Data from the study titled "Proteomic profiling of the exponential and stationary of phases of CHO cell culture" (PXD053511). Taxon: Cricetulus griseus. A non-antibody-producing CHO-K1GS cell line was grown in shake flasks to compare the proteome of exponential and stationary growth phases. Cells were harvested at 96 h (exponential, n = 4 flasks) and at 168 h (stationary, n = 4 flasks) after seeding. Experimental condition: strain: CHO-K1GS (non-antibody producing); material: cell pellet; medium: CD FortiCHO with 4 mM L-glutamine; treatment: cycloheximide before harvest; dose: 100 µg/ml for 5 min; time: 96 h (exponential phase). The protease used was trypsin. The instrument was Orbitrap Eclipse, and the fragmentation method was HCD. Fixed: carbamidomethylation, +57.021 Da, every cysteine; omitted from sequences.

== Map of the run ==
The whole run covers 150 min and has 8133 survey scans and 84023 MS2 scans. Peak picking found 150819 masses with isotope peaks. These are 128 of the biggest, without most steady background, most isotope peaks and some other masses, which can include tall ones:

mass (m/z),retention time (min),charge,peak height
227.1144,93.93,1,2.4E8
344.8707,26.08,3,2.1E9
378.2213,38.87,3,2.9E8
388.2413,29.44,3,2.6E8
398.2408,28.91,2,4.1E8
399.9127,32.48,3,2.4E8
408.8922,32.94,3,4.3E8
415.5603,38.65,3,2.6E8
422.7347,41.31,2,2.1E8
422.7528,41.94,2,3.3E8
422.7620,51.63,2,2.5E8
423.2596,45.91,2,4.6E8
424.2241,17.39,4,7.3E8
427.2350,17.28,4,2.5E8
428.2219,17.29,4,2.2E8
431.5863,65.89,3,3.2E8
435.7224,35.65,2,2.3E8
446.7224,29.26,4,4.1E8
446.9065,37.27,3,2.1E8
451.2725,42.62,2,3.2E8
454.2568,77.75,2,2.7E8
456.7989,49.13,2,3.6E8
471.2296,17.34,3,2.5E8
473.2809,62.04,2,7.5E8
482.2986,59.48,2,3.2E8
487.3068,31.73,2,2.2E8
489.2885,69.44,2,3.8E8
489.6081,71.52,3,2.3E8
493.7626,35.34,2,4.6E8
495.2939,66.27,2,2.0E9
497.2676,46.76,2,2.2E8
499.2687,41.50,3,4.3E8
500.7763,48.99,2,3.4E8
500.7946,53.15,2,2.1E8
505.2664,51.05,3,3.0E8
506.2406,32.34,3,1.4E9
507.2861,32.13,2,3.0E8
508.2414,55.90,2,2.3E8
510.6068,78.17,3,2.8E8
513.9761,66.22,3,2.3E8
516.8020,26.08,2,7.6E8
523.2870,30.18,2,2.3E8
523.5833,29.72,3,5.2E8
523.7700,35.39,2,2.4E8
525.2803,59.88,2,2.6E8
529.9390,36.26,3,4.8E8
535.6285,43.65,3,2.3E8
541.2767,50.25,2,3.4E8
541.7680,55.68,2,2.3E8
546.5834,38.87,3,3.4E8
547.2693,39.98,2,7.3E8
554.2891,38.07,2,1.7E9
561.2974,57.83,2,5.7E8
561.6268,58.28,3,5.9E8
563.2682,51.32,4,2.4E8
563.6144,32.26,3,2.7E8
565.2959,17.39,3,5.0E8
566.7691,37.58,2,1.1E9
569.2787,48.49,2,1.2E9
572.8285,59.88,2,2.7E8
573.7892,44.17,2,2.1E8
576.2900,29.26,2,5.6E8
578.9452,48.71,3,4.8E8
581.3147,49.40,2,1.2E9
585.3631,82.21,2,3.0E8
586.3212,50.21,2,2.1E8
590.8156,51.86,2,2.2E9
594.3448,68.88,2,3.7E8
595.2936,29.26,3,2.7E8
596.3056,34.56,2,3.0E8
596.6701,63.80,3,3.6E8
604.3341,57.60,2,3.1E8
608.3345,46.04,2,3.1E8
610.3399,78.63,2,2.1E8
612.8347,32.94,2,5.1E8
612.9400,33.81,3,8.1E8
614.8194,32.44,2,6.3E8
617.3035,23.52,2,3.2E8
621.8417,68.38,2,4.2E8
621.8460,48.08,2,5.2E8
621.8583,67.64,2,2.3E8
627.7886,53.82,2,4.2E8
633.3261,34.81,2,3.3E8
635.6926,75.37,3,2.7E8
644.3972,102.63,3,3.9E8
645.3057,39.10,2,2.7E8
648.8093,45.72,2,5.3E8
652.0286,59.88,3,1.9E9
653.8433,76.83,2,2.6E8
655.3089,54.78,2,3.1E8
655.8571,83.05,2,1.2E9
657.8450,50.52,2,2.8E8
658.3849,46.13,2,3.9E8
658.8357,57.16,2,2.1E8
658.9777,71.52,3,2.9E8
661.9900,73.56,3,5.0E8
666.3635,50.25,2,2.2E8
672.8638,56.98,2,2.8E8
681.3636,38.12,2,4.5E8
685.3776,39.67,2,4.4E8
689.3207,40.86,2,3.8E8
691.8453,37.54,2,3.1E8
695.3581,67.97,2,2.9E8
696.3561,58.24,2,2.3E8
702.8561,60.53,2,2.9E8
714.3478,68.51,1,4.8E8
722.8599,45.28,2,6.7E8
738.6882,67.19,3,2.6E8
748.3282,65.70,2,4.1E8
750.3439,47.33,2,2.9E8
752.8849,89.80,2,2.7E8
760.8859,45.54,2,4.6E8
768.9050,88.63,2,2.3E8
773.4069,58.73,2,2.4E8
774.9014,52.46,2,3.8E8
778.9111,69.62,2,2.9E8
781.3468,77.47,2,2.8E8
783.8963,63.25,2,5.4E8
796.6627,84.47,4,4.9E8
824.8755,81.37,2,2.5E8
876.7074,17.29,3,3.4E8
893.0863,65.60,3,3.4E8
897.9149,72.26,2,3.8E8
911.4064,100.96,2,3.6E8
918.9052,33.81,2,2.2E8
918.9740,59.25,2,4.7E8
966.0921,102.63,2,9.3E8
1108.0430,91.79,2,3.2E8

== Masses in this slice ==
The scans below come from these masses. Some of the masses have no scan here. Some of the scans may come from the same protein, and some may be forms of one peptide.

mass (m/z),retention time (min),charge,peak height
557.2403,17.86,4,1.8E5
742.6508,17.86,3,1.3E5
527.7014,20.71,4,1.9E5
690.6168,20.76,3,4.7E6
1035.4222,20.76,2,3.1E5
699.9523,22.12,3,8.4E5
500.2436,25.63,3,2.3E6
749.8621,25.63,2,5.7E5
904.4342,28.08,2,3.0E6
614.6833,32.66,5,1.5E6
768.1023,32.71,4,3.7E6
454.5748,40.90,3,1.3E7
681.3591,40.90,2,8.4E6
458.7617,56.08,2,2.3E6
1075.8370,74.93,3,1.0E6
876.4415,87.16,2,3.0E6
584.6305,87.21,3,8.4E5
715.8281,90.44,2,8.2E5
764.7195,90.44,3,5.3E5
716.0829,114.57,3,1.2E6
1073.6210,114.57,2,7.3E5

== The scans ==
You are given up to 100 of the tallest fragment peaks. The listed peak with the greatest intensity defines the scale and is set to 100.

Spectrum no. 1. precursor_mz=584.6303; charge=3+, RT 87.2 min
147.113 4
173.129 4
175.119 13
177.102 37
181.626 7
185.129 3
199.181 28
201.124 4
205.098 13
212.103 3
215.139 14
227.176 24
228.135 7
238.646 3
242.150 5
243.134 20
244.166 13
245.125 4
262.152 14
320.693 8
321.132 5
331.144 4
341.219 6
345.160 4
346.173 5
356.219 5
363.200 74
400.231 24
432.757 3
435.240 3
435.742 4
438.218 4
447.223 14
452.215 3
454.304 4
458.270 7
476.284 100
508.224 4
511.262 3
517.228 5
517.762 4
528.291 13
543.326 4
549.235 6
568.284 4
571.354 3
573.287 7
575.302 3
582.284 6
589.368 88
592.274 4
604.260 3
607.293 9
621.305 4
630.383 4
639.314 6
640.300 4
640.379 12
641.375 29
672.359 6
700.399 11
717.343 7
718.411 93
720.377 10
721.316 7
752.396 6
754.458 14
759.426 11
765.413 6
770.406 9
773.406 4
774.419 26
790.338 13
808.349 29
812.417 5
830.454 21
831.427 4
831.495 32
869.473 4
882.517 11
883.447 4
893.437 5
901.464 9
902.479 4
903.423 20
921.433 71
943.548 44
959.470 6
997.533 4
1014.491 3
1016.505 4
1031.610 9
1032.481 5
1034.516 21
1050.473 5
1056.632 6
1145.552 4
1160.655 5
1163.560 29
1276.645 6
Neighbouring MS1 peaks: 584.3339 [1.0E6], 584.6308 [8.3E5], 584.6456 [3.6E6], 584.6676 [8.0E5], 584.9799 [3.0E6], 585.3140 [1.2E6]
Best candidate: VCALYIMAGTVDDVPK
Probability correct: 90%
Other contenders: none in contention
Source protein: Malectin (Mlec, A0A3L7HMJ9)
Labelled peaks: y(1) = 147.11, y(2) = 244.17, b(3) = 331.14, y(5) = 573.29, b(5) = 607.29, y(6) = 672.36, b(6) = 720.38, y(7) = 773.41, y(8)-H2O = 812.42, y(9)-H2O = 883.45, y(9) = 901.46, y(10)-H2O = 1014.49
Likely also present: GFGSDKESILELITSR (3+), giving y(1) = 175.12, b(2) = 205.10, y(2) = 262.15, y(3) = 363.20, y(4) = 476.28, y(5) = 589.37, b(6) = 592.27, y(6) = 718.41, b(7) = 721.32, b(8) = 808.35, y(7) = 831.50, b(9) = 921.43, y(9) = 1031.61, b(10) = 1034.52, y(10) = 1160.66, b(11) = 1163.56, b(12) = 1276.65

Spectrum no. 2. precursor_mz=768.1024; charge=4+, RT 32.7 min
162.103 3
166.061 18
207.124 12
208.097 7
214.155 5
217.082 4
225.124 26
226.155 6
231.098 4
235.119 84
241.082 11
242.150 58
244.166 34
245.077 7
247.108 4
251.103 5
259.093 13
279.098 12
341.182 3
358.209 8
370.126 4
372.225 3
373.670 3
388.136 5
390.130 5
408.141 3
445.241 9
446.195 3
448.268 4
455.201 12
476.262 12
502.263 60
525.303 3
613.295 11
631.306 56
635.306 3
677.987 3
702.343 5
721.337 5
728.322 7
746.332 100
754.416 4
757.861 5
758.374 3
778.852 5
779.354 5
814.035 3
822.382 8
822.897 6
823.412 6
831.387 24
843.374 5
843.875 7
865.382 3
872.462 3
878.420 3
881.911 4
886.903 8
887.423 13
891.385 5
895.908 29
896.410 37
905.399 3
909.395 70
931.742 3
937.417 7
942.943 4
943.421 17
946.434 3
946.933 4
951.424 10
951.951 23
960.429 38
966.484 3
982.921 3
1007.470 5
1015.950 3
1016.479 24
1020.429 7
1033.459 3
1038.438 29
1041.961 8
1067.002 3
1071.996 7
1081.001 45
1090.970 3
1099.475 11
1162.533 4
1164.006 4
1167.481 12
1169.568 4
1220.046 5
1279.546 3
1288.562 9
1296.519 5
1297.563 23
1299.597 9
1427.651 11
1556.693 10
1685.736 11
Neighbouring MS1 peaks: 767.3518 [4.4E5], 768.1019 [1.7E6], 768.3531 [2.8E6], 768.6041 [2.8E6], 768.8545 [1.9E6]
Best candidate: LQPHPGLEKKEEEEEEEEYDEGSNPK
Probability correct: 99%
Other contenders: none in contention
Source protein: Malectin (Mlec, A0A3L7HMJ9)
Labelled peaks: int(PH-CO) = 207.12, a(2) = 214.16, int(DE-CO) = 217.08, b(2)-NH3 = 225.12, y(2)-H2O = 226.16, int(EE-CO) = 231.10, int(PH) = 235.12, int(EE-H2O) = 241.08, b(2) = 242.15, y(2) = 244.17, int(DE) = 245.08, int(YD-CO) = 251.10, int(EE) = 259.09, int(YD) = 279.10, y(3)-NH3 = 341.18, y(3) = 358.21, int(EEE-H2O) = 370.13, y(7)²⁺ = 373.67, int(EEE) = 388.14, int(EYD-H2O) = 390.13, int(EYD) = 408.14, y(4) = 445.24, y(8)-H2O²⁺ = 446.20, a(4) = 448.27, y(8)²⁺ = 455.20, b(4) = 476.26, y(5) = 502.26, int(PGLEK) = 525.30, y(6)-H2O = 613.30, y(6) = 631.31, b(17)³⁺ = 677.99, y(7)-H2O = 728.32, y(7) = 746.33, y(22)³⁺ = 865.38, b(8) = 872.46, y(8)-H2O = 891.39, y(8) = 909.40, y(24)³⁺ = 943.42, b(16)²⁺ = 951.95, b(17)-H2O²⁺ = 1007.47, b(17)²⁺ = 1016.48, y(9)-H2O = 1020.43, y(9) = 1038.44, b(18)-H2O²⁺ = 1072.00, b(18)²⁺ = 1081.00, y(18)²⁺ = 1099.48, b(19)²⁺ = 1162.53, y(10) = 1167.48, b(20)²⁺ = 1220.05, y(22)-H2O²⁺ = 1288.56, y(11) = 1296.52, y(22)²⁺ = 1297.56

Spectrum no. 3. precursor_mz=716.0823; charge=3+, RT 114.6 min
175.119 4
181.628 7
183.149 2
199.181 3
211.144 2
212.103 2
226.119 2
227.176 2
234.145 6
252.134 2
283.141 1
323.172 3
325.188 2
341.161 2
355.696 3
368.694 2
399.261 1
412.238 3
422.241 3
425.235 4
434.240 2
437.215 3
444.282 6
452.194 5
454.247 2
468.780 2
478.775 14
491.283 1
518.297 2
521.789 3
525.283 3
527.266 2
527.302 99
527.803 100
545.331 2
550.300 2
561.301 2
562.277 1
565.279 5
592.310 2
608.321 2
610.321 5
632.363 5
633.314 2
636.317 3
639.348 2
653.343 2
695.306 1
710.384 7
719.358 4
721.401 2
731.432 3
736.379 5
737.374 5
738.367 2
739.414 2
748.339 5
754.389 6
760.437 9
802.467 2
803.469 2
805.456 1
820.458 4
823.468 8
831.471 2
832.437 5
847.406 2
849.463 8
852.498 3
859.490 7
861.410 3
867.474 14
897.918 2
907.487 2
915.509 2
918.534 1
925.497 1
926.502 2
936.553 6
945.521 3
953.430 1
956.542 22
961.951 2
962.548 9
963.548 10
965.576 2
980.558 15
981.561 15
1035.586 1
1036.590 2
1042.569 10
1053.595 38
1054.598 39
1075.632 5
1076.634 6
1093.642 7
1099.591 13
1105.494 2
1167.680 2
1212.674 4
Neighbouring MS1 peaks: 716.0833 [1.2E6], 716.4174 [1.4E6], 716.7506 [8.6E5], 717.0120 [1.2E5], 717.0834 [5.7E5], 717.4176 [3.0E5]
Best candidate: QPWGLATLLLPPGAVSTPLSK
Probability correct: 99%
Other contenders: none in contention
Source protein: Poly(A) RNA polymerase, mitochondrial (LOC100759832, A0A8C2MDN0)
Labelled peaks: int(LP-CO) = 183.15, int(LL-CO) = 199.18, int(LP) = 211.14, b(2) = 226.12, int(LL) = 227.18, y(2) = 234.15, int(PPG) = 252.13, int(PPGA) = 323.17, int(PGAV) = 325.19, int(PWG) = 341.16, int(LATL) = 399.26, int(PPGAV) = 422.24, y(4) = 444.28, b(4)-NH3 = 452.19, int(PWGL) = 454.25, y(10)²⁺ = 478.78, y(11)-H2O²⁺ = 518.30, int(PWGLA) = 525.28, y(11)²⁺ = 527.30, y(11)²⁺ iso1 = 527.80, y(5) = 545.33, b(5)-NH3 = 565.28, y(6) = 632.36, b(6)-NH3 = 636.32, b(6) = 653.34, y(7) = 731.43, b(7)-H2O = 736.38, b(7) = 754.39, y(8) = 802.47, b(8)-H2O = 849.46, y(9) = 859.49, b(8) = 867.47, y(10) = 956.54, b(9)-H2O = 962.55, b(9)-H2O iso1 = 963.55, b(9) = 980.56, b(9) iso1 = 981.56, y(11)-H2O = 1035.59, y(11)-H2O iso1 = 1036.59, y(11) = 1053.60, y(11) iso1 = 1054.60, b(10)-H2O = 1075.63, b(10)-H2O iso1 = 1076.63, b(10) = 1093.64

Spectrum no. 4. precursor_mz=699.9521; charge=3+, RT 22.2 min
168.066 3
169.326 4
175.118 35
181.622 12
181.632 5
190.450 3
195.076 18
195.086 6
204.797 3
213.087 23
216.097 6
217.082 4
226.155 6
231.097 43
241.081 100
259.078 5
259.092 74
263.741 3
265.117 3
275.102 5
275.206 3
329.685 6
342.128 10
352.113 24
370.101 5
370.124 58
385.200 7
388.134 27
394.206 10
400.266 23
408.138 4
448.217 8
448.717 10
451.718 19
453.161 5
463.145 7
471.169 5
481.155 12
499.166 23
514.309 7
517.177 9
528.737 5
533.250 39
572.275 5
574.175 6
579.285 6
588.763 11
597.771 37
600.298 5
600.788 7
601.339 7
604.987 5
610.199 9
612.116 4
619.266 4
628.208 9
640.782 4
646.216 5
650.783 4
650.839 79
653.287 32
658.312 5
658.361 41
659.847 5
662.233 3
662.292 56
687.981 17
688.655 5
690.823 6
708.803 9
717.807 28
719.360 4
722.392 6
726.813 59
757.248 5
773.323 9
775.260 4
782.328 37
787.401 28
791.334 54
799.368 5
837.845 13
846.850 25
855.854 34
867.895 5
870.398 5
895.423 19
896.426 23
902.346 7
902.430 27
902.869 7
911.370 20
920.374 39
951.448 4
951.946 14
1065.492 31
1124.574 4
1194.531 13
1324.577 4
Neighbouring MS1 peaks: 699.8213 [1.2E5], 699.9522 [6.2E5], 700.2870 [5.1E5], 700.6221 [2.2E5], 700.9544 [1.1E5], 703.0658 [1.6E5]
Best candidate: EEEEEEEEYDEGSNPKR
Probability correct: 99%
Other contenders: none in contention
Source protein: Malectin (Mlec, A0A3L7HMJ9)
Labelled peaks: y(1) = 175.12, int(PK) = 226.16, a(2) = 231.10, b(2)-H2O = 241.08, b(2) = 259.09, y(6)²⁺ = 329.69, b(3)-H2O = 370.12, y(7)-H2O²⁺ = 385.20, b(3) = 388.13, y(7)²⁺ = 394.21, y(3) = 400.27, int(EYD) = 408.14, y(8)²⁺ = 451.72, b(4)-H2O = 499.17, y(4) = 514.31, b(4) = 517.18, y(9)²⁺ = 533.25, y(10)-H2O²⁺ = 588.76, y(10)²⁺ = 597.77, y(5) = 601.34, b(5)-H2O = 628.21, b(5) = 646.22, y(11)-H2O²⁺ = 653.29, y(6) = 658.36, y(11)²⁺ = 662.29, y(12)-H2O²⁺ = 717.81, y(12)²⁺ = 726.81, b(6)-H2O = 757.25, b(6) = 775.26, y(13)-H2O²⁺ = 782.33, y(7) = 787.40, y(13)²⁺ = 791.33, y(14)-H2O²⁺ = 846.85, y(14)²⁺ = 855.85, y(8) = 902.43, y(15)-H2O²⁺ = 911.37, y(15)²⁺ = 920.37, y(9) = 1065.49, y(10) = 1194.53

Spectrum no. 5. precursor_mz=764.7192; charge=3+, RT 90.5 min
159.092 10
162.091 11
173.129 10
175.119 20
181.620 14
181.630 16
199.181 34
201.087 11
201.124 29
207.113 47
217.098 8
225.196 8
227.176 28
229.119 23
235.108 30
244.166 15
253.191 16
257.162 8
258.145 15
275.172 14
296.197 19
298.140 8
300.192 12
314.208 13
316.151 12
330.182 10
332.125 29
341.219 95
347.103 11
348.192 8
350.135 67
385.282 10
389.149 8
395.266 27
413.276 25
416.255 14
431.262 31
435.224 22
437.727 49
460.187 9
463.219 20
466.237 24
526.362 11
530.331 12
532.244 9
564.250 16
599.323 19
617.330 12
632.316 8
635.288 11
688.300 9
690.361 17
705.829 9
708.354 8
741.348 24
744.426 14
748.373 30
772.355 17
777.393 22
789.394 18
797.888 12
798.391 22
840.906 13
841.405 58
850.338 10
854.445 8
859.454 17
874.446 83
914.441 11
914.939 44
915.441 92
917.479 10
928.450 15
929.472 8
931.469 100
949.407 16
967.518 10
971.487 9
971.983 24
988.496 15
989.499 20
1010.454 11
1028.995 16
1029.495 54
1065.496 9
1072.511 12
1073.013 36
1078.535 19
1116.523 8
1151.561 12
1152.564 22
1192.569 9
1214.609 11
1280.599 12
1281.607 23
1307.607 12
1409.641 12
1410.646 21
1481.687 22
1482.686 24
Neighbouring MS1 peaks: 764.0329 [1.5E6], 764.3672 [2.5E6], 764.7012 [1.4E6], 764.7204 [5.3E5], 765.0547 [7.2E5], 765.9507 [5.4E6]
Best candidate: ILSVIGECIDNFGPSCVGVQK
Probability correct: 99%
Other contenders: none in contention
Source protein: Poly(A) RNA polymerase, mitochondrial (LOC100759832, A0A8C2MDN0)
Labelled peaks: a(2) = 199.18, b(2) = 227.18, y(2)-H2O = 257.16, y(2)-NH3 = 258.15, y(2) = 275.17, b(3)-H2O = 296.20, int(LSV) = 300.19, b(3) = 314.21, int(GEC) = 347.10, a(4) = 385.28, int(CID) = 389.15, b(4)-H2O = 395.27, b(4) = 413.28, y(4) = 431.26, y(8)²⁺ = 437.73, int(IGEC) = 460.19, y(9)²⁺ = 466.24, b(5) = 526.36, y(5) = 530.33, y(6) = 690.36, y(7) = 777.39, b(8)-H2O = 854.45, y(8) = 874.45, y(9)-NH3 = 914.44, y(9) = 931.47, y(10) = 1078.54, y(11) = 1192.57, b(11) = 1214.61, y(12) = 1307.61
Likely also present: FSDLFSLAEEYEDSSTKPPK (3+), giving b(2) = 235.11, y(2) = 244.17, y(3) = 341.22, b(3) = 350.14, b(4) = 463.22, y(7) = 744.43, y(8) = 859.45, y(9) = 988.50, y(10) = 1151.56, y(11) = 1280.60, y(12) = 1409.64

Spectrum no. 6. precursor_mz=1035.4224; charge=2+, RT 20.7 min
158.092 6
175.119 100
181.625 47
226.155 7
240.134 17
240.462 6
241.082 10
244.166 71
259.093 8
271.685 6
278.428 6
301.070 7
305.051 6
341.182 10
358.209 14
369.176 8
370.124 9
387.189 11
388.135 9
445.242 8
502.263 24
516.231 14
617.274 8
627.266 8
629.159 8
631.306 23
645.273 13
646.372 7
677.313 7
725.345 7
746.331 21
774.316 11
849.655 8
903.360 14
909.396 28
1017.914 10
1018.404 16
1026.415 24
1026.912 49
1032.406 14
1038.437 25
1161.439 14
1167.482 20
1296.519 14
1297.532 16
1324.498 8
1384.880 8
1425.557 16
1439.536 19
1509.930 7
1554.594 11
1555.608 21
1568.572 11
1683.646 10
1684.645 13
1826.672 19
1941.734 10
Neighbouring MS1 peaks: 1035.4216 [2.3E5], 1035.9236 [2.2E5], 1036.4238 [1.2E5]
Relative to scan 2, this peptide measures about 999.55 Da lighter. Shared peaks include scan 2's y(4), y(5), y(6), y(7), y(8), y(9), y(10) and y(11).
Best candidate: KEEEEEEEEYDEGSNPK
Probability correct: 99%
Other contenders: none in contention
Source protein: Malectin (Mlec, A0A3L7HMJ9)
Labelled peaks: y(2)-H2O = 226.16, b(2)-H2O = 240.13, int(EE-H2O) = 241.08, y(2) = 244.17, int(EE) = 259.09, y(3)-NH3 = 341.18, y(3) = 358.21, b(3)-H2O = 369.18, int(EEE-H2O) = 370.12, b(3) = 387.19, int(EEE) = 388.14, y(4) = 445.24, y(5) = 502.26, b(4) = 516.23, a(5) = 617.27, b(5)-H2O = 627.27, y(6) = 631.31, b(5) = 645.27, y(7) = 746.33, b(6) = 774.32, b(7) = 903.36, y(8) = 909.40, precursor-H2O²⁺ = 1026.42, precursor-NH3²⁺ = 1026.91, b(8) = 1032.41, y(9) = 1038.44, b(9) = 1161.44, y(10) = 1167.48, y(11) = 1296.52, y(11) iso1 = 1297.53, b(10) = 1324.50, y(12) = 1425.56, b(11) = 1439.54, y(13) = 1554.59, b(12) = 1568.57, y(14) = 1683.65, y(14) iso1 = 1684.65, b(15) = 1826.67, y(16) = 1941.73

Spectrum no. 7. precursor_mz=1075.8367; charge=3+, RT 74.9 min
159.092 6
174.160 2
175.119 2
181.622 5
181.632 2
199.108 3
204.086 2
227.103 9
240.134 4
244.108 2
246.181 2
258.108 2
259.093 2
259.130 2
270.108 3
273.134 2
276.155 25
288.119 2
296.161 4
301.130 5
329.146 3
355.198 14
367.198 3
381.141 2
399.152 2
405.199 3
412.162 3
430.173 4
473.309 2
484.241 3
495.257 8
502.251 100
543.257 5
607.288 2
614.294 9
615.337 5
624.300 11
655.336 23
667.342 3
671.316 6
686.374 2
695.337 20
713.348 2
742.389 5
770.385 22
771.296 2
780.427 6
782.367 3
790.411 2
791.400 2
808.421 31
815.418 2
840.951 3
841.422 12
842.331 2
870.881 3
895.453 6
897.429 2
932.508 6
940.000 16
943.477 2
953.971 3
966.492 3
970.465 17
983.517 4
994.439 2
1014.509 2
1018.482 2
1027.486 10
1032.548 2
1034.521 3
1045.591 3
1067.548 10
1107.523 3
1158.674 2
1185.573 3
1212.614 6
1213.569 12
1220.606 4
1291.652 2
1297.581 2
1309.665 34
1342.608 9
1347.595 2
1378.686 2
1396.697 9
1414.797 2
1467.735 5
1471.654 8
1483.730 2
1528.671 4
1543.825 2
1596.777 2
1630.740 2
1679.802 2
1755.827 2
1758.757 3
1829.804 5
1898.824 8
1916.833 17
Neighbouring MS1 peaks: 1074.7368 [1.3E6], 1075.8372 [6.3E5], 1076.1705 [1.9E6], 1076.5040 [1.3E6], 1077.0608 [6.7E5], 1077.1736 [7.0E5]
Best candidate: HYELAGVAEGWEEGTEASPPTAQEAIPEKE
Probability correct: 99%
Other contenders: none in contention
Source protein: Huntingtin-interacting protein 1 isoform 1 (H671_4g11616, A0A061I4W6)
Labelled peaks: imm. W = 159.09, int(PT) = 199.11, int(PE) = 227.10, int(GW) = 244.11, int(QE) = 258.11, int(EE) = 259.09, y(2)-NH3 = 259.13, int(EGT-H2O) = 270.11, a(2) = 273.13, y(2) = 276.16, int(EGT) = 288.12, int(PPT) = 296.16, b(2) = 301.13, int(AQE) = 329.15, int(PEK) = 355.20, int(PPTA) = 367.20, y(3) = 405.20, b(3)-H2O = 412.16, b(3) = 430.17, y(4)-H2O = 484.24, int(PPTAQ) = 495.26, y(4) = 502.25, b(4) = 543.26, b(11)²⁺ = 607.29, b(5) = 614.29, y(5) = 615.34, int(PPTAQE) = 624.30, y(12)²⁺ = 655.34, b(6) = 671.32, y(6) = 686.37, a(7) = 742.39, b(7) = 770.39, y(7) = 815.42, b(8) = 841.42, b(16)-H2O²⁺ = 870.88, y(8) = 943.48, b(9) = 970.47, y(9) = 1014.51, b(10) = 1027.49, a(11) = 1185.57, y(11) = 1212.61, b(11) = 1213.57, y(12)-H2O = 1291.65, b(25)-NH3²⁺ = 1297.58, y(12) = 1309.67, b(12) = 1342.61, y(13)-H2O = 1378.69, y(13) = 1396.70, y(14) = 1467.74, b(13) = 1471.65, b(14) = 1528.67, y(15) = 1596.78, y(16)-H2O = 1679.80, b(16) = 1758.76, b(17) = 1829.80, b(18)-H2O = 1898.82, b(18) = 1916.83

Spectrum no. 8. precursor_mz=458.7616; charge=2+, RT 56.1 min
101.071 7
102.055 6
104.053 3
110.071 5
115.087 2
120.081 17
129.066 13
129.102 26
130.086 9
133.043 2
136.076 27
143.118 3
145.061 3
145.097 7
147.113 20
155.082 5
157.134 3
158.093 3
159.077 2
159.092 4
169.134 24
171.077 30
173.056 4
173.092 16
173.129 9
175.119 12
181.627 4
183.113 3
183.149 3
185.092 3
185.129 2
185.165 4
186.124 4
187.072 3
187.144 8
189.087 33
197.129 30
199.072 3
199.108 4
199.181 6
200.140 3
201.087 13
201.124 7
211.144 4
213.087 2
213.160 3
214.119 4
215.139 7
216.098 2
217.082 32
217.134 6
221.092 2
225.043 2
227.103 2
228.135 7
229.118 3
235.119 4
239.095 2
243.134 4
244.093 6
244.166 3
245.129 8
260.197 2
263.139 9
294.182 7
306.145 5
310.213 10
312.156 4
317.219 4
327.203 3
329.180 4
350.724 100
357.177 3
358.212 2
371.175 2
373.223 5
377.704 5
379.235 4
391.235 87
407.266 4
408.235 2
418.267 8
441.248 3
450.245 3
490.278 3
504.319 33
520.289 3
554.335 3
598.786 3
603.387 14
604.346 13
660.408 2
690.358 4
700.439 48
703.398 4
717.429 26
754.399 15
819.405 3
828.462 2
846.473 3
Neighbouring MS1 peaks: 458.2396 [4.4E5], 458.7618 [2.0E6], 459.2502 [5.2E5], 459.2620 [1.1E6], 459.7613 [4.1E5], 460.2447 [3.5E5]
Best candidate: TDPVIPFK
Probability correct: 99%
Other contenders: none in contention
Source protein: Poly(A) RNA polymerase, mitochondrial (LOC100759832, A0A8C2MDN0)
Labelled peaks: imm. F = 120.08, y(1)-H2O = 129.10, y(1)-NH3 = 130.09, y(1) = 147.11, int(PV-CO) = 169.13, int(IP-CO) = 183.15, int(DP-CO) = 185.09, int(VI-CO) = 185.17, a(2) = 189.09, int(PV) = 197.13, b(2)-H2O = 199.07, int(IP) = 211.14, int(DP) = 213.09, int(VI) = 213.16, b(2) = 217.08, int(PF-CO) = 217.13, int(PF) = 245.13, y(2) = 294.18, int(PVI) = 310.21, int(DPV) = 312.16, y(6)²⁺ = 350.72, int(IPF) = 358.21, y(3)-H2O = 373.22, y(3) = 391.24, int(PVIP) = 407.27, y(7)²⁺ = 408.24, precursor-NH3²⁺ = 450.25, y(4) = 504.32, int(PVIPF) = 554.34, y(5) = 603.39, y(6) = 700.44

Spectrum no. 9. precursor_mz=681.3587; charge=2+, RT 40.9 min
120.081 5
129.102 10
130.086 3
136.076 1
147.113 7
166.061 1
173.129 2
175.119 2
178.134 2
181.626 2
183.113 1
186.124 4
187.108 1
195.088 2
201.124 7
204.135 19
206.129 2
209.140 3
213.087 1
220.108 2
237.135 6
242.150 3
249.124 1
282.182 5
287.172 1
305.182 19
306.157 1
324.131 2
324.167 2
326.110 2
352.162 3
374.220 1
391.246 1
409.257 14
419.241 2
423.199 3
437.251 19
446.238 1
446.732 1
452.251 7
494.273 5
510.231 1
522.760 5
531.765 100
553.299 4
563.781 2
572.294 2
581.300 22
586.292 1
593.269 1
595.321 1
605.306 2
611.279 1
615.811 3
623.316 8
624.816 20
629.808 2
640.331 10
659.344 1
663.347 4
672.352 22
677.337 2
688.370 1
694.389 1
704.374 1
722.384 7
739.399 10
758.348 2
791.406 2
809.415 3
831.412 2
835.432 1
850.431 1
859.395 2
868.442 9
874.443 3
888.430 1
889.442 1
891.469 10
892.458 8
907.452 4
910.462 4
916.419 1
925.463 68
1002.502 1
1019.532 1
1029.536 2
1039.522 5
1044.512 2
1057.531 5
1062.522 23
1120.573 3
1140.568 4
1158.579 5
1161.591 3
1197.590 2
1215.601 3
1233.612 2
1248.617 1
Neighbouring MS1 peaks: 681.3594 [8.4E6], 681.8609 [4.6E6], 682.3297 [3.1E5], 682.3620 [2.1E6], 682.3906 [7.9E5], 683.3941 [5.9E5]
Best candidate: LSVHGEVSTFTGK
Probability correct: 99%
Other contenders: none in contention
Source protein: Malectin (Mlec, A0A3L7HMJ9)
Labelled peaks: imm. F = 120.08, y(1)-H2O = 129.10, y(1)-NH3 = 130.09, y(1) = 147.11, a(2) = 173.13, b(2)-H2O = 183.11, y(2)-H2O = 186.12, y(2)-NH3 = 187.11, int(HG) = 195.09, b(2) = 201.12, y(2) = 204.14, int(VH-CO) = 209.14, int(VH) = 237.14, int(TF) = 249.12, b(3)-H2O = 282.18, y(3)-H2O = 287.17, y(3) = 305.18, int(SVH-H2O) = 306.16, int(HGE) = 324.13, int(SVH) = 324.17, a(4) = 409.26, b(4)-H2O = 419.24, int(VHGE) = 423.20, b(4) = 437.25, b(9)-H2O²⁺ = 446.73, y(4) = 452.25, b(5) = 494.27, y(10)-H2O²⁺ = 522.76, y(10)²⁺ = 531.77, y(5) = 553.30, y(11)-H2O²⁺ = 572.29, y(11)²⁺ = 581.30, a(6) = 595.32, b(6)-H2O = 605.31, y(12)-H2O²⁺ = 615.81, b(6) = 623.32, y(12)²⁺ = 624.82, y(6) = 640.33, precursor-H2O²⁺ = 672.35, a(7) = 694.39, b(7)-H2O = 704.37, b(7) = 722.38, y(7) = 739.40, b(8)-H2O = 791.41, b(8) = 809.42, y(8)-H2O = 850.43, y(8) = 868.44, b(9)-H2O = 892.46, y(9)-H2O = 907.45, b(9) = 910.46, y(9) = 925.46, a(10) = 1029.54, b(10)-H2O = 1039.52, y(10)-H2O = 1044.51, b(10) = 1057.53, y(10) = 1062.52, b(11)-H2O = 1140.57, b(11) = 1158.58, y(11) = 1161.59, b(12)-H2O = 1197.59, b(12) = 1215.60, y(12) = 1248.62

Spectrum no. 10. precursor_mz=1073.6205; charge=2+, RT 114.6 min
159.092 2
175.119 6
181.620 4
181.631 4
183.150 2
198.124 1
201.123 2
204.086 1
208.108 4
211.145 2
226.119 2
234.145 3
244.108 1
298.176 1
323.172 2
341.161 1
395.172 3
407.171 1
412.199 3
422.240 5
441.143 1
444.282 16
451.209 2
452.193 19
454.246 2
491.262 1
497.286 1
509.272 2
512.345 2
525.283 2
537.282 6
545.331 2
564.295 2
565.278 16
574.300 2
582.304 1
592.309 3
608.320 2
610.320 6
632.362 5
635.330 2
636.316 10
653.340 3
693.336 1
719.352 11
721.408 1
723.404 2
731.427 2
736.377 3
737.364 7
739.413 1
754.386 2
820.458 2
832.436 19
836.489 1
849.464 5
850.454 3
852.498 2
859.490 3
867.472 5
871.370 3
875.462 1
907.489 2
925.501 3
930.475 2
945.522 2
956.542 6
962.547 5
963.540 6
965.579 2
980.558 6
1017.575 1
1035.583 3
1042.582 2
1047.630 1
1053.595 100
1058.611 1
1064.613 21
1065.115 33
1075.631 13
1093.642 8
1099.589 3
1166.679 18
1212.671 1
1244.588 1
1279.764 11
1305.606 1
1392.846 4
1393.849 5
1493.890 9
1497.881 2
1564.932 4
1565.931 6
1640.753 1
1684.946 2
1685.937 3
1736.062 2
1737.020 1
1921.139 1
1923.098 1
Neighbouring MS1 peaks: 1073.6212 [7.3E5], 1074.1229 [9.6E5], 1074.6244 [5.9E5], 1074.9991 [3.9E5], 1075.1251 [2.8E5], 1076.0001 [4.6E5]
Same neutral mass as scan 3, in a different charge state and at about the same time. Recurring here: scan 3's y(2), y(4), y(5), y(6), y(7), y(9), y(10) and y(11).
Best candidate: QPWGLATLLLPPGAVSTPLSK
Probability correct: 99%
Other contenders: none in contention
Source protein: Poly(A) RNA polymerase, mitochondrial (LOC100759832, A0A8C2MDN0)
Labelled peaks: imm. W = 159.09, int(LP-CO) = 183.15, a(2) = 198.12, int(LS) = 201.12, b(2)-H2O = 208.11, int(LP) = 211.15, b(2) = 226.12, y(2) = 234.15, int(WG) = 244.11, int(PLS) = 298.18, int(PPGA) = 323.17, int(PWG) = 341.16, b(3)-NH3 = 395.17, b(3) = 412.20, int(PPGAV) = 422.24, y(4) = 444.28, b(4)-H2O = 451.21, b(4)-NH3 = 452.19, int(PWGL) = 454.25, int(PPGAVS) = 509.27, int(PWGLA) = 525.28, y(5) = 545.33, b(5)-H2O = 564.30, b(5)-NH3 = 565.28, b(5) = 582.30, y(6) = 632.36, b(6)-H2O = 635.33, b(6)-NH3 = 636.32, b(6) = 653.34, y(7) = 731.43, b(7)-H2O = 736.38, b(7)-NH3 = 737.36, b(7) = 754.39, b(8)-H2O = 849.46, b(8)-NH3 = 850.45, y(9) = 859.49, b(8) = 867.47, y(10) = 956.54, b(9)-H2O = 962.55, b(9)-NH3 = 963.54, b(9) = 980.56, y(11)-H2O = 1035.58, y(11) = 1053.60, precursor-H2O²⁺ = 1064.61, precursor-H2O²⁺ iso1 = 1065.12, b(10)-H2O = 1075.63, b(10) = 1093.64, y(12) = 1166.68, y(13) = 1279.76, y(14) = 1392.85, y(14) iso1 = 1393.85, y(15) = 1493.89, y(16) = 1564.93, y(16) iso1 = 1565.93, b(17)-H2O = 1684.95, b(17)-NH3 = 1685.94

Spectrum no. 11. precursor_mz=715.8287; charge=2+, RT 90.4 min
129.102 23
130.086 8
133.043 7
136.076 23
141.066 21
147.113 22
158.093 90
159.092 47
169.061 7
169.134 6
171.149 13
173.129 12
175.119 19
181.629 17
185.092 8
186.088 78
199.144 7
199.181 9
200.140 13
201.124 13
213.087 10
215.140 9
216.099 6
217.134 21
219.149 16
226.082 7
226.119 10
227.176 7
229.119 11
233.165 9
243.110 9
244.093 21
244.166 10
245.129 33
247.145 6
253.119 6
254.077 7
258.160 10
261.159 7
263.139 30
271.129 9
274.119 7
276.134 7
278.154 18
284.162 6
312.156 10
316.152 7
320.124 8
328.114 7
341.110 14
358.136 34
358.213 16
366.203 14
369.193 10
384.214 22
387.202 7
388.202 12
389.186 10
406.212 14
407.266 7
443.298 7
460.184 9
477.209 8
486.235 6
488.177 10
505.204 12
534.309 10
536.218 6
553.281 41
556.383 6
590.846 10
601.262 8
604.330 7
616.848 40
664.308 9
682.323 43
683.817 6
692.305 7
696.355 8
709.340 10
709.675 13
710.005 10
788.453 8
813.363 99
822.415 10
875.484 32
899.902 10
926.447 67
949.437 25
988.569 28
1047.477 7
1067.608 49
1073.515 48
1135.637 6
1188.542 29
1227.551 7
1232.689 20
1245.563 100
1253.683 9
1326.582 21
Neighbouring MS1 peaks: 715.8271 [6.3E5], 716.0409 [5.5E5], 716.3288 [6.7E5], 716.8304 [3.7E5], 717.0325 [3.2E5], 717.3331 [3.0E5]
Best candidate: NAGDFLMEFQMK
Probability correct: 99%
Other contenders: none in contention
Source protein: Poly(A) RNA polymerase, mitochondrial (LOC100759832, A0A8C2MDN0)
Labelled peaks: y(1)-H2O = 129.10, y(1)-NH3 = 130.09, y(1) = 147.11, a(2) = 158.09, b(2)-NH3 = 169.06, b(2) = 186.09, b(3)-NH3 = 226.08, int(FL-CO) = 233.17, b(3) = 243.11, int(AGD) = 244.09, int(FL) = 261.16, int(FQ) = 276.13, y(2) = 278.15, int(GDF) = 320.12, b(4)-NH3 = 341.11, b(4) = 358.14, y(3)-H2O = 388.20, y(3)-NH3 = 389.19, y(3) = 406.21, a(5) = 477.21, b(5)-NH3 = 488.18, b(5) = 505.20, int(MEFQ) = 536.22, y(4) = 553.28, b(6)-NH3 = 601.26, y(5)-H2O = 664.31, y(5) = 682.32, y(6) = 813.36, y(7) = 926.45, y(8) = 1073.52, y(9) = 1188.54, y(10)-H2O = 1227.55, y(10) = 1245.56

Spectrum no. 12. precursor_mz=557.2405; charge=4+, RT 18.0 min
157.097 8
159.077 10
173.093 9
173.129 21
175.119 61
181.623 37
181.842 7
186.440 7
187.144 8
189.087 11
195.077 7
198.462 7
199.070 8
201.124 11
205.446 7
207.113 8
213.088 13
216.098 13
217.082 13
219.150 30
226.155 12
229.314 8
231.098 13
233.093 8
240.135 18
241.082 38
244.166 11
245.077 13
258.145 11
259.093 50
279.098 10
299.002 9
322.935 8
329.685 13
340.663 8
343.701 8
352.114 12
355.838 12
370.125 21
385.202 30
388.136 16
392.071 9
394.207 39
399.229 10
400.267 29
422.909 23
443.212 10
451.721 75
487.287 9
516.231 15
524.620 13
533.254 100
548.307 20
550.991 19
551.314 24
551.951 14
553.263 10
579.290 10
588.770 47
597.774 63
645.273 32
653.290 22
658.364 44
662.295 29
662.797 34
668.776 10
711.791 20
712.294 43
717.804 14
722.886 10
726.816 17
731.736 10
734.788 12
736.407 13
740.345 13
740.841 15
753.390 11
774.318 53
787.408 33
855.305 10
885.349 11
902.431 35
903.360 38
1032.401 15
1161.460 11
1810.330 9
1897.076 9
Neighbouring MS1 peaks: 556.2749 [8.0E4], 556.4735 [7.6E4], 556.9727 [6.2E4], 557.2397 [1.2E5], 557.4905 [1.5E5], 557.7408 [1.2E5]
Compared with scan 4, this peptide measures about 128.10 Da heavier. Shared peaks include that scan's y(7), y(7)²⁺, y(8), y(8)²⁺, y(9)²⁺, y(10)²⁺, y(11)²⁺ and y(12)²⁺. Shifted by that mass: that scan's b(3) to 516.23 (b(4) here), b(4) to 645.27 (b(5) here), b(5) to 774.32 (b(6) here), b(6) to 903.36 (b(7) here).
Best candidate: KEEEEEEEEYDEGSNPKR
Probability correct: 99%
Other contenders: none in contention
Source protein: Malectin (Mlec, A0A3L7HMJ9)
Labelled peaks: y(1) = 175.12, int(DE-CO) = 217.08, int(PK) = 226.16, int(EE-CO) = 231.10, b(2)-H2O = 240.14, int(EE-H2O) = 241.08, int(DE) = 245.08, b(2) = 258.15, int(EE) = 259.09, int(YD) = 279.10, y(6)²⁺ = 329.69, y(9)³⁺ = 355.84, int(EEE-H2O) = 370.13, y(7)-H2O²⁺ = 385.20, int(EEE) = 388.14, y(7)²⁺ = 394.21, y(3) = 400.27, y(8)-NH3²⁺ = 443.21, y(8)²⁺ = 451.72, b(4) = 516.23, y(9)²⁺ = 533.25, y(10)-H2O²⁺ = 588.77, y(10)²⁺ = 597.77, b(5) = 645.27, y(11)-H2O²⁺ = 653.29, y(6) = 658.36, y(11)²⁺ = 662.30, y(11)²⁺ iso1 = 662.80, y(12)²⁺ = 726.82, b(6) = 774.32, y(7) = 787.41, b(7)-H2O = 885.35, y(8) = 902.43, b(7) = 903.36, b(8) = 1032.40

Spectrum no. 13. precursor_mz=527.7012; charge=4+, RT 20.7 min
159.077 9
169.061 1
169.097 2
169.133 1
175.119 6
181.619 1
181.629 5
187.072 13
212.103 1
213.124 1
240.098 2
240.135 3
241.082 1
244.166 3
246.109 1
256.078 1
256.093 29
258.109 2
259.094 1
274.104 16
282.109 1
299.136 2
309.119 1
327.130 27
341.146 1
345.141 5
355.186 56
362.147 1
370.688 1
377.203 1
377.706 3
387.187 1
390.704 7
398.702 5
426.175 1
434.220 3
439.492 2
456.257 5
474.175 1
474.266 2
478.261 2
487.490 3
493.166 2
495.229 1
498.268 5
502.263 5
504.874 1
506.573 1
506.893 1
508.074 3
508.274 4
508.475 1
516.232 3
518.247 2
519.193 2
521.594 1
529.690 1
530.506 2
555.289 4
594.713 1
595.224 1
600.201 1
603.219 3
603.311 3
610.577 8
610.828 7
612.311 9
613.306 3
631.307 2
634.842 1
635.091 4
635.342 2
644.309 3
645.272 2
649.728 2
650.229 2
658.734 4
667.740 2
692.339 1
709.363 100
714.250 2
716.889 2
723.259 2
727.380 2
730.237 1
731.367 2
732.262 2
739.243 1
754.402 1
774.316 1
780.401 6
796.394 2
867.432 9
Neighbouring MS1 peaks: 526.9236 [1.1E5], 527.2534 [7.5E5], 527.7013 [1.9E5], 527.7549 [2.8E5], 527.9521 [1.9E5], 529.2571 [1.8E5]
Best candidate: KEEEEEEEEYDEGSNPK plus a calcium ion in place of two protons (+37.947 Da), site not determined
Probability correct: 40%
Other contenders: none in contention
Source protein: Malectin (Mlec, A0A3L7HMJ9), if the peptide is right
Labelled peaks: b(2)-H2O = 240.14, y(2) = 244.17, b(3) = 387.19, y(8)²⁺ = 474.18, y(5) = 502.26, b(4) = 516.23, y(9)-H2O²⁺ = 529.69, y(10)²⁺ = 603.22, y(6) = 631.31, b(5) = 645.27, y(11)-H2O²⁺ = 658.73, y(11)²⁺ = 667.74, y(12)-H2O²⁺ = 723.26, b(11)-H2O²⁺ = 730.24, y(12)²⁺ = 732.26, b(11)²⁺ = 739.24, b(6) = 774.32

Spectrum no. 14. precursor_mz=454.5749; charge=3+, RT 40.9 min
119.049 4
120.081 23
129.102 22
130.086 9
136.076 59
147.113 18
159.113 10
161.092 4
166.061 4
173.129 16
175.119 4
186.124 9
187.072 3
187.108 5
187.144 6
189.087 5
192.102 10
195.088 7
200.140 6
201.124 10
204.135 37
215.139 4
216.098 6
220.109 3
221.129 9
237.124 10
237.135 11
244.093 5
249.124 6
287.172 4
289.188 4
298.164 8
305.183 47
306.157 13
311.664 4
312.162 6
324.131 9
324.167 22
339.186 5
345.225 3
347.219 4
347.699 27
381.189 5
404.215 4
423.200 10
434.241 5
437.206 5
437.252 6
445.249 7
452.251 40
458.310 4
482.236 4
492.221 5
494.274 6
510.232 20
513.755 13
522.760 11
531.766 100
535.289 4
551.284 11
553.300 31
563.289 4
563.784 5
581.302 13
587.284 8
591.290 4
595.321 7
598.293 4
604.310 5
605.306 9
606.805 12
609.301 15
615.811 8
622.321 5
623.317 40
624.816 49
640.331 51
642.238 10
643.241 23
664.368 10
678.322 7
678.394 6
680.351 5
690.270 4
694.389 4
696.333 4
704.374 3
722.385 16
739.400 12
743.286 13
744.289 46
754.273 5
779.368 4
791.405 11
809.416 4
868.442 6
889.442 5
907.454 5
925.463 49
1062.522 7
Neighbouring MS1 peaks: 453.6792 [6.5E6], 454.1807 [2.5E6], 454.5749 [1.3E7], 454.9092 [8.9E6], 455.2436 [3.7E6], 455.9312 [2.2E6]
The same neutral mass as scan 9, in a different charge state and at about the same time. The peaks in common include scan 9's y(6), y(7), y(8), y(9), y(10), y(10)²⁺, y(11)²⁺ and y(12)²⁺.
Best candidate: LSVHGEVSTFTGK
Probability correct: 99%
Other contenders: none in contention
Source protein: Malectin (Mlec, A0A3L7HMJ9)
Labelled peaks: imm. F = 120.08, y(1)-H2O = 129.10, y(1)-NH3 = 130.09, y(1) = 147.11, int(ST-CO) = 161.09, a(2) = 173.13, y(2)-H2O = 186.12, int(GE) = 187.07, y(2)-NH3 = 187.11, int(ST) = 189.09, int(HG) = 195.09, b(2) = 201.12, y(2) = 204.14, int(TF-CO) = 221.13, int(VH) = 237.14, int(TF) = 249.12, y(3)-H2O = 287.17, y(3) = 305.18, int(SVH-H2O) = 306.16, y(6)-H2O²⁺ = 311.66, b(6)²⁺ = 312.16, int(HGE) = 324.13, int(SVH) = 324.17, int(SVHG) = 381.19, int(VHGE) = 423.20, y(4)-H2O = 434.24, int(STFT) = 437.21, b(4) = 437.25, y(4) = 452.25, b(5) = 494.27, y(10)-H2O²⁺ = 522.76, y(10)²⁺ = 531.77, y(5)-H2O = 535.29, y(5) = 553.30, y(11)²⁺ = 581.30, a(6) = 595.32, b(6)-H2O = 605.31, y(12)-H2O²⁺ = 615.81, y(6)-H2O = 622.32, b(6) = 623.32, y(12)²⁺ = 624.82, y(6) = 640.33, a(7) = 694.39, b(7)-H2O = 704.37, b(7) = 722.39, y(7) = 739.40, b(8)-H2O = 791.41, b(8) = 809.42, y(8) = 868.44, y(9)-H2O = 907.45, y(9) = 925.46, y(10) = 1062.52

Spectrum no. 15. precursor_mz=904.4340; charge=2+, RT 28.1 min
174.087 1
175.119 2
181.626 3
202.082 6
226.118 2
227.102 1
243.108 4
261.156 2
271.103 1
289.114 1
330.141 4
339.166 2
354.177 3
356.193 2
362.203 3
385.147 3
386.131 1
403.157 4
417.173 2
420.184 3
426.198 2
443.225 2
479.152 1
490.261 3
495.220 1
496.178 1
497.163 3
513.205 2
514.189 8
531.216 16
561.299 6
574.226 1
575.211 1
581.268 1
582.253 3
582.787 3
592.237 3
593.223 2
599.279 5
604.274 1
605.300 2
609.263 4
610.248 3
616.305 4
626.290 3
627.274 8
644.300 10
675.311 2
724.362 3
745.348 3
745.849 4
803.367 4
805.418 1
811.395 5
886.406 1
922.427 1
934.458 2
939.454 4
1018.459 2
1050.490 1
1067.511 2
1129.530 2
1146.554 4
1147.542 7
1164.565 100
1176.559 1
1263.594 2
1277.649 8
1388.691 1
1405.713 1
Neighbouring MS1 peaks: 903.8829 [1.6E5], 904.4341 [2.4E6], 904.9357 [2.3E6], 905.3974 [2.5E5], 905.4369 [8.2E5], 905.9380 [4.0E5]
Best candidate: NSSNQIPQQSYAQTNK
Probability correct: 99%
Other contenders: none in contention
Source protein: Poly(A) RNA polymerase, mitochondrial (LOC100759832, A0A8C2MDN0)
Labelled peaks: a(2) = 174.09, b(2) = 202.08, int(PQ) = 226.12, int(NQ) = 243.11, y(2) = 261.16, b(3)-H2O = 271.10, b(3) = 289.11, int(SNQ) = 330.14, int(PQQ) = 354.18, int(NQI) = 356.19, y(3) = 362.20, b(4)-H2O = 385.15, b(4)-NH3 = 386.13, b(4) = 403.16, int(SSNQ) = 417.17, int(SNQI) = 443.23, y(4) = 490.26, b(5)-H2O = 513.21, b(5)-NH3 = 514.19, b(5) = 531.22, y(5) = 561.30, y(10)²⁺ = 582.79, int(PQQSY) = 604.27, a(6) = 616.31, b(6)-H2O = 626.29, b(6)-NH3 = 627.27, b(6) = 644.30, int(PQQSYA) = 675.31, y(6) = 724.36, y(7) = 811.40, y(8)-NH3 = 922.43, y(8) = 939.45, y(9)-NH3 = 1050.49, y(9) = 1067.51, y(10)-H2O = 1146.55, y(10)-NH3 = 1147.54, y(10) = 1164.57, y(11) = 1277.65, y(12)-NH3 = 1388.69, y(12) = 1405.71
Likely also present: MADPESNQETVNSSAAR (2+), giving y(1) = 175.12, y(6) = 605.30, y(8) = 805.42, y(9) = 934.46, y(11) = 1176.56, y(12) = 1263.59

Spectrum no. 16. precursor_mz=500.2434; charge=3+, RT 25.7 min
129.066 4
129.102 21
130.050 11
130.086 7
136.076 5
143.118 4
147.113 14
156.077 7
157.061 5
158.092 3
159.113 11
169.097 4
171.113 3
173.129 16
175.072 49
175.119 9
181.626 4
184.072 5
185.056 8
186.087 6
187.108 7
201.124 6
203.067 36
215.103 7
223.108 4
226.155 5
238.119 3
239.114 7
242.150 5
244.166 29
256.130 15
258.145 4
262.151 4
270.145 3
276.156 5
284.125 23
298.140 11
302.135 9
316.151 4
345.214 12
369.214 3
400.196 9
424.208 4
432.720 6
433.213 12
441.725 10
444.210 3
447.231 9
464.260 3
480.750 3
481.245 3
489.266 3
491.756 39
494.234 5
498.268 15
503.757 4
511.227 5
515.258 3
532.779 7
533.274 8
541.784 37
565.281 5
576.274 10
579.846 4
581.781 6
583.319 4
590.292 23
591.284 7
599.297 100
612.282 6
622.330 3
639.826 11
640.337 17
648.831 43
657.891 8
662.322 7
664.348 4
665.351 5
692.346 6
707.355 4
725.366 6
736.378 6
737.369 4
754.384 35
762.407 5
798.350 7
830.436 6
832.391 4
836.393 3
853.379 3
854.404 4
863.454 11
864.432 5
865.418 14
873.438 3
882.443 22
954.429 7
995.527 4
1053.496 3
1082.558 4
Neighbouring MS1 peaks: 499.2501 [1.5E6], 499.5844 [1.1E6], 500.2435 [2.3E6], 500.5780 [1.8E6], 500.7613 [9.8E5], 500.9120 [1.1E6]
Best candidate: DSVDSLQNGTHTPK
Probability correct: 99%
Other contenders: none in contention
Source protein: Poly(A) RNA polymerase, mitochondrial (LOC100759832, A0A8C2MDN0)
Labelled peaks: y(1)-H2O = 129.10, y(1)-NH3 = 130.09, y(1) = 147.11, int(SV-CO) = 159.11, int(SV-H2O) = 169.10, int(SL-CO) = 173.13, a(2) = 175.07, b(2)-H2O = 185.06, int(SV) = 187.11, int(SL) = 201.12, b(2) = 203.07, int(VD) = 215.10, y(2)-H2O = 226.16, int(TH) = 239.11, int(LQ) = 242.15, y(2) = 244.17, b(3)-H2O = 284.13, int(DSL-H2O) = 298.14, b(3) = 302.14, int(DSL) = 316.15, y(3) = 345.21, y(8)-H2O²⁺ = 432.72, y(8)-NH3²⁺ = 433.21, y(8)²⁺ = 441.73, int(DSLQ) = 444.21, y(4)-H2O = 464.26, y(9)-H2O²⁺ = 489.27, precursor-H2O³⁺ = 494.23, y(9)²⁺ = 498.27, y(10)-H2O²⁺ = 532.78, y(10)-NH3²⁺ = 533.27, y(10)²⁺ = 541.78, y(5) = 583.32, y(11)-H2O²⁺ = 590.29, y(11)²⁺ = 599.30, y(6)-H2O = 622.33, y(12)-H2O²⁺ = 639.83, y(6) = 640.34, y(12)²⁺ = 648.83, y(13)²⁺ = 692.35, y(7)-H2O = 736.38, y(7) = 754.38, y(8)-H2O = 864.43, y(8)-NH3 = 865.42, y(8) = 882.44, y(9) = 995.53, y(10) = 1082.56
Likely also present: KYCLVAGQENASR (3+), giving y(1) = 175.12, y(2) = 262.15, y(4) = 447.23, b(4) = 565.28, y(5) = 576.27, b(5) = 664.35, y(8) = 832.39

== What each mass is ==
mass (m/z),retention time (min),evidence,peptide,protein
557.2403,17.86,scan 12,KEEEEEEEEYDEGSNPKR,Mlec
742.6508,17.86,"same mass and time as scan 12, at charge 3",KEEEEEEEEYDEGSNPKR,Mlec
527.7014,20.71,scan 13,KEEEEEEEEYDEGSNPK with a calcium ion in place of two protons (+37.947 Da); the site is not settled (only a guess),"Mlec, if the peptide is right"
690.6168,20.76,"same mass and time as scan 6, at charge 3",KEEEEEEEEYDEGSNPK,Mlec
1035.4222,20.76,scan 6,KEEEEEEEEYDEGSNPK,Mlec
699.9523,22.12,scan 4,EEEEEEEEYDEGSNPKR,Mlec
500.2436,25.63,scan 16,DSVDSLQNGTHTPK,"Poly(A) RNA polymerase, mitochondrial (A0A8C2MDN0)"
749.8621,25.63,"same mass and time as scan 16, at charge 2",DSVDSLQNGTHTPK,"Poly(A) RNA polymerase, mitochondrial (A0A8C2MDN0)"
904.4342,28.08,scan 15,NSSNQIPQQSYAQTNK,"Poly(A) RNA polymerase, mitochondrial (A0A8C2MDN0)"
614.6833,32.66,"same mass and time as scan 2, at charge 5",LQPHPGLEKKEEEEEEEEYDEGSNPK,Mlec
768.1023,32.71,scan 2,LQPHPGLEKKEEEEEEEEYDEGSNPK,Mlec
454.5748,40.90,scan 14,LSVHGEVSTFTGK,Mlec
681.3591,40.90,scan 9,LSVHGEVSTFTGK,Mlec
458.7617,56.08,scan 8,TDPVIPFK,"Poly(A) RNA polymerase, mitochondrial (A0A8C2MDN0)"
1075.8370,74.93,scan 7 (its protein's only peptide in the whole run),HYELAGVAEGWEEGTEASPPTAQEAIPEKE,Huntingtin-interacting protein 1 isoform 1 (A0A061I4W6) (rests on one peptide)
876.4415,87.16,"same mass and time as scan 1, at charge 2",VCALYIMAGTVDDVPK,Mlec
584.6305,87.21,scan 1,VCALYIMAGTVDDVPK,Mlec
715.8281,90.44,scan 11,NAGDFLMEFQMK,"Poly(A) RNA polymerase, mitochondrial (A0A8C2MDN0)"
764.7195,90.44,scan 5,ILSVIGECIDNFGPSCVGVQK,"Poly(A) RNA polymerase, mitochondrial (A0A8C2MDN0)"
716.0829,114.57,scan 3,QPWGLATLLLPPGAVSTPLSK,"Poly(A) RNA polymerase, mitochondrial (A0A8C2MDN0)"
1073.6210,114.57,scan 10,QPWGLATLLLPPGAVSTPLSK,"Poly(A) RNA polymerase, mitochondrial (A0A8C2MDN0)"

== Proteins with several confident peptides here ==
- Scans 1, 2, 4, 6, 9, 12 and 14: 6 peptides of Malectin (Mlec, A0A3L7HMJ9). These scans cover residues 175-187 and 202-244 of its 289 residues. Scan 13 may belong here too.
- Scans 3, 5, 8, 10, 11, 15 and 16: 6 peptides of Poly(A) RNA polymerase, mitochondrial (LOC100759832, A0A8C2MDN0). These scans cover residues 122-135, 138-145, 155-170, 264-275, 287-307 and 526-546 of its 584 residues.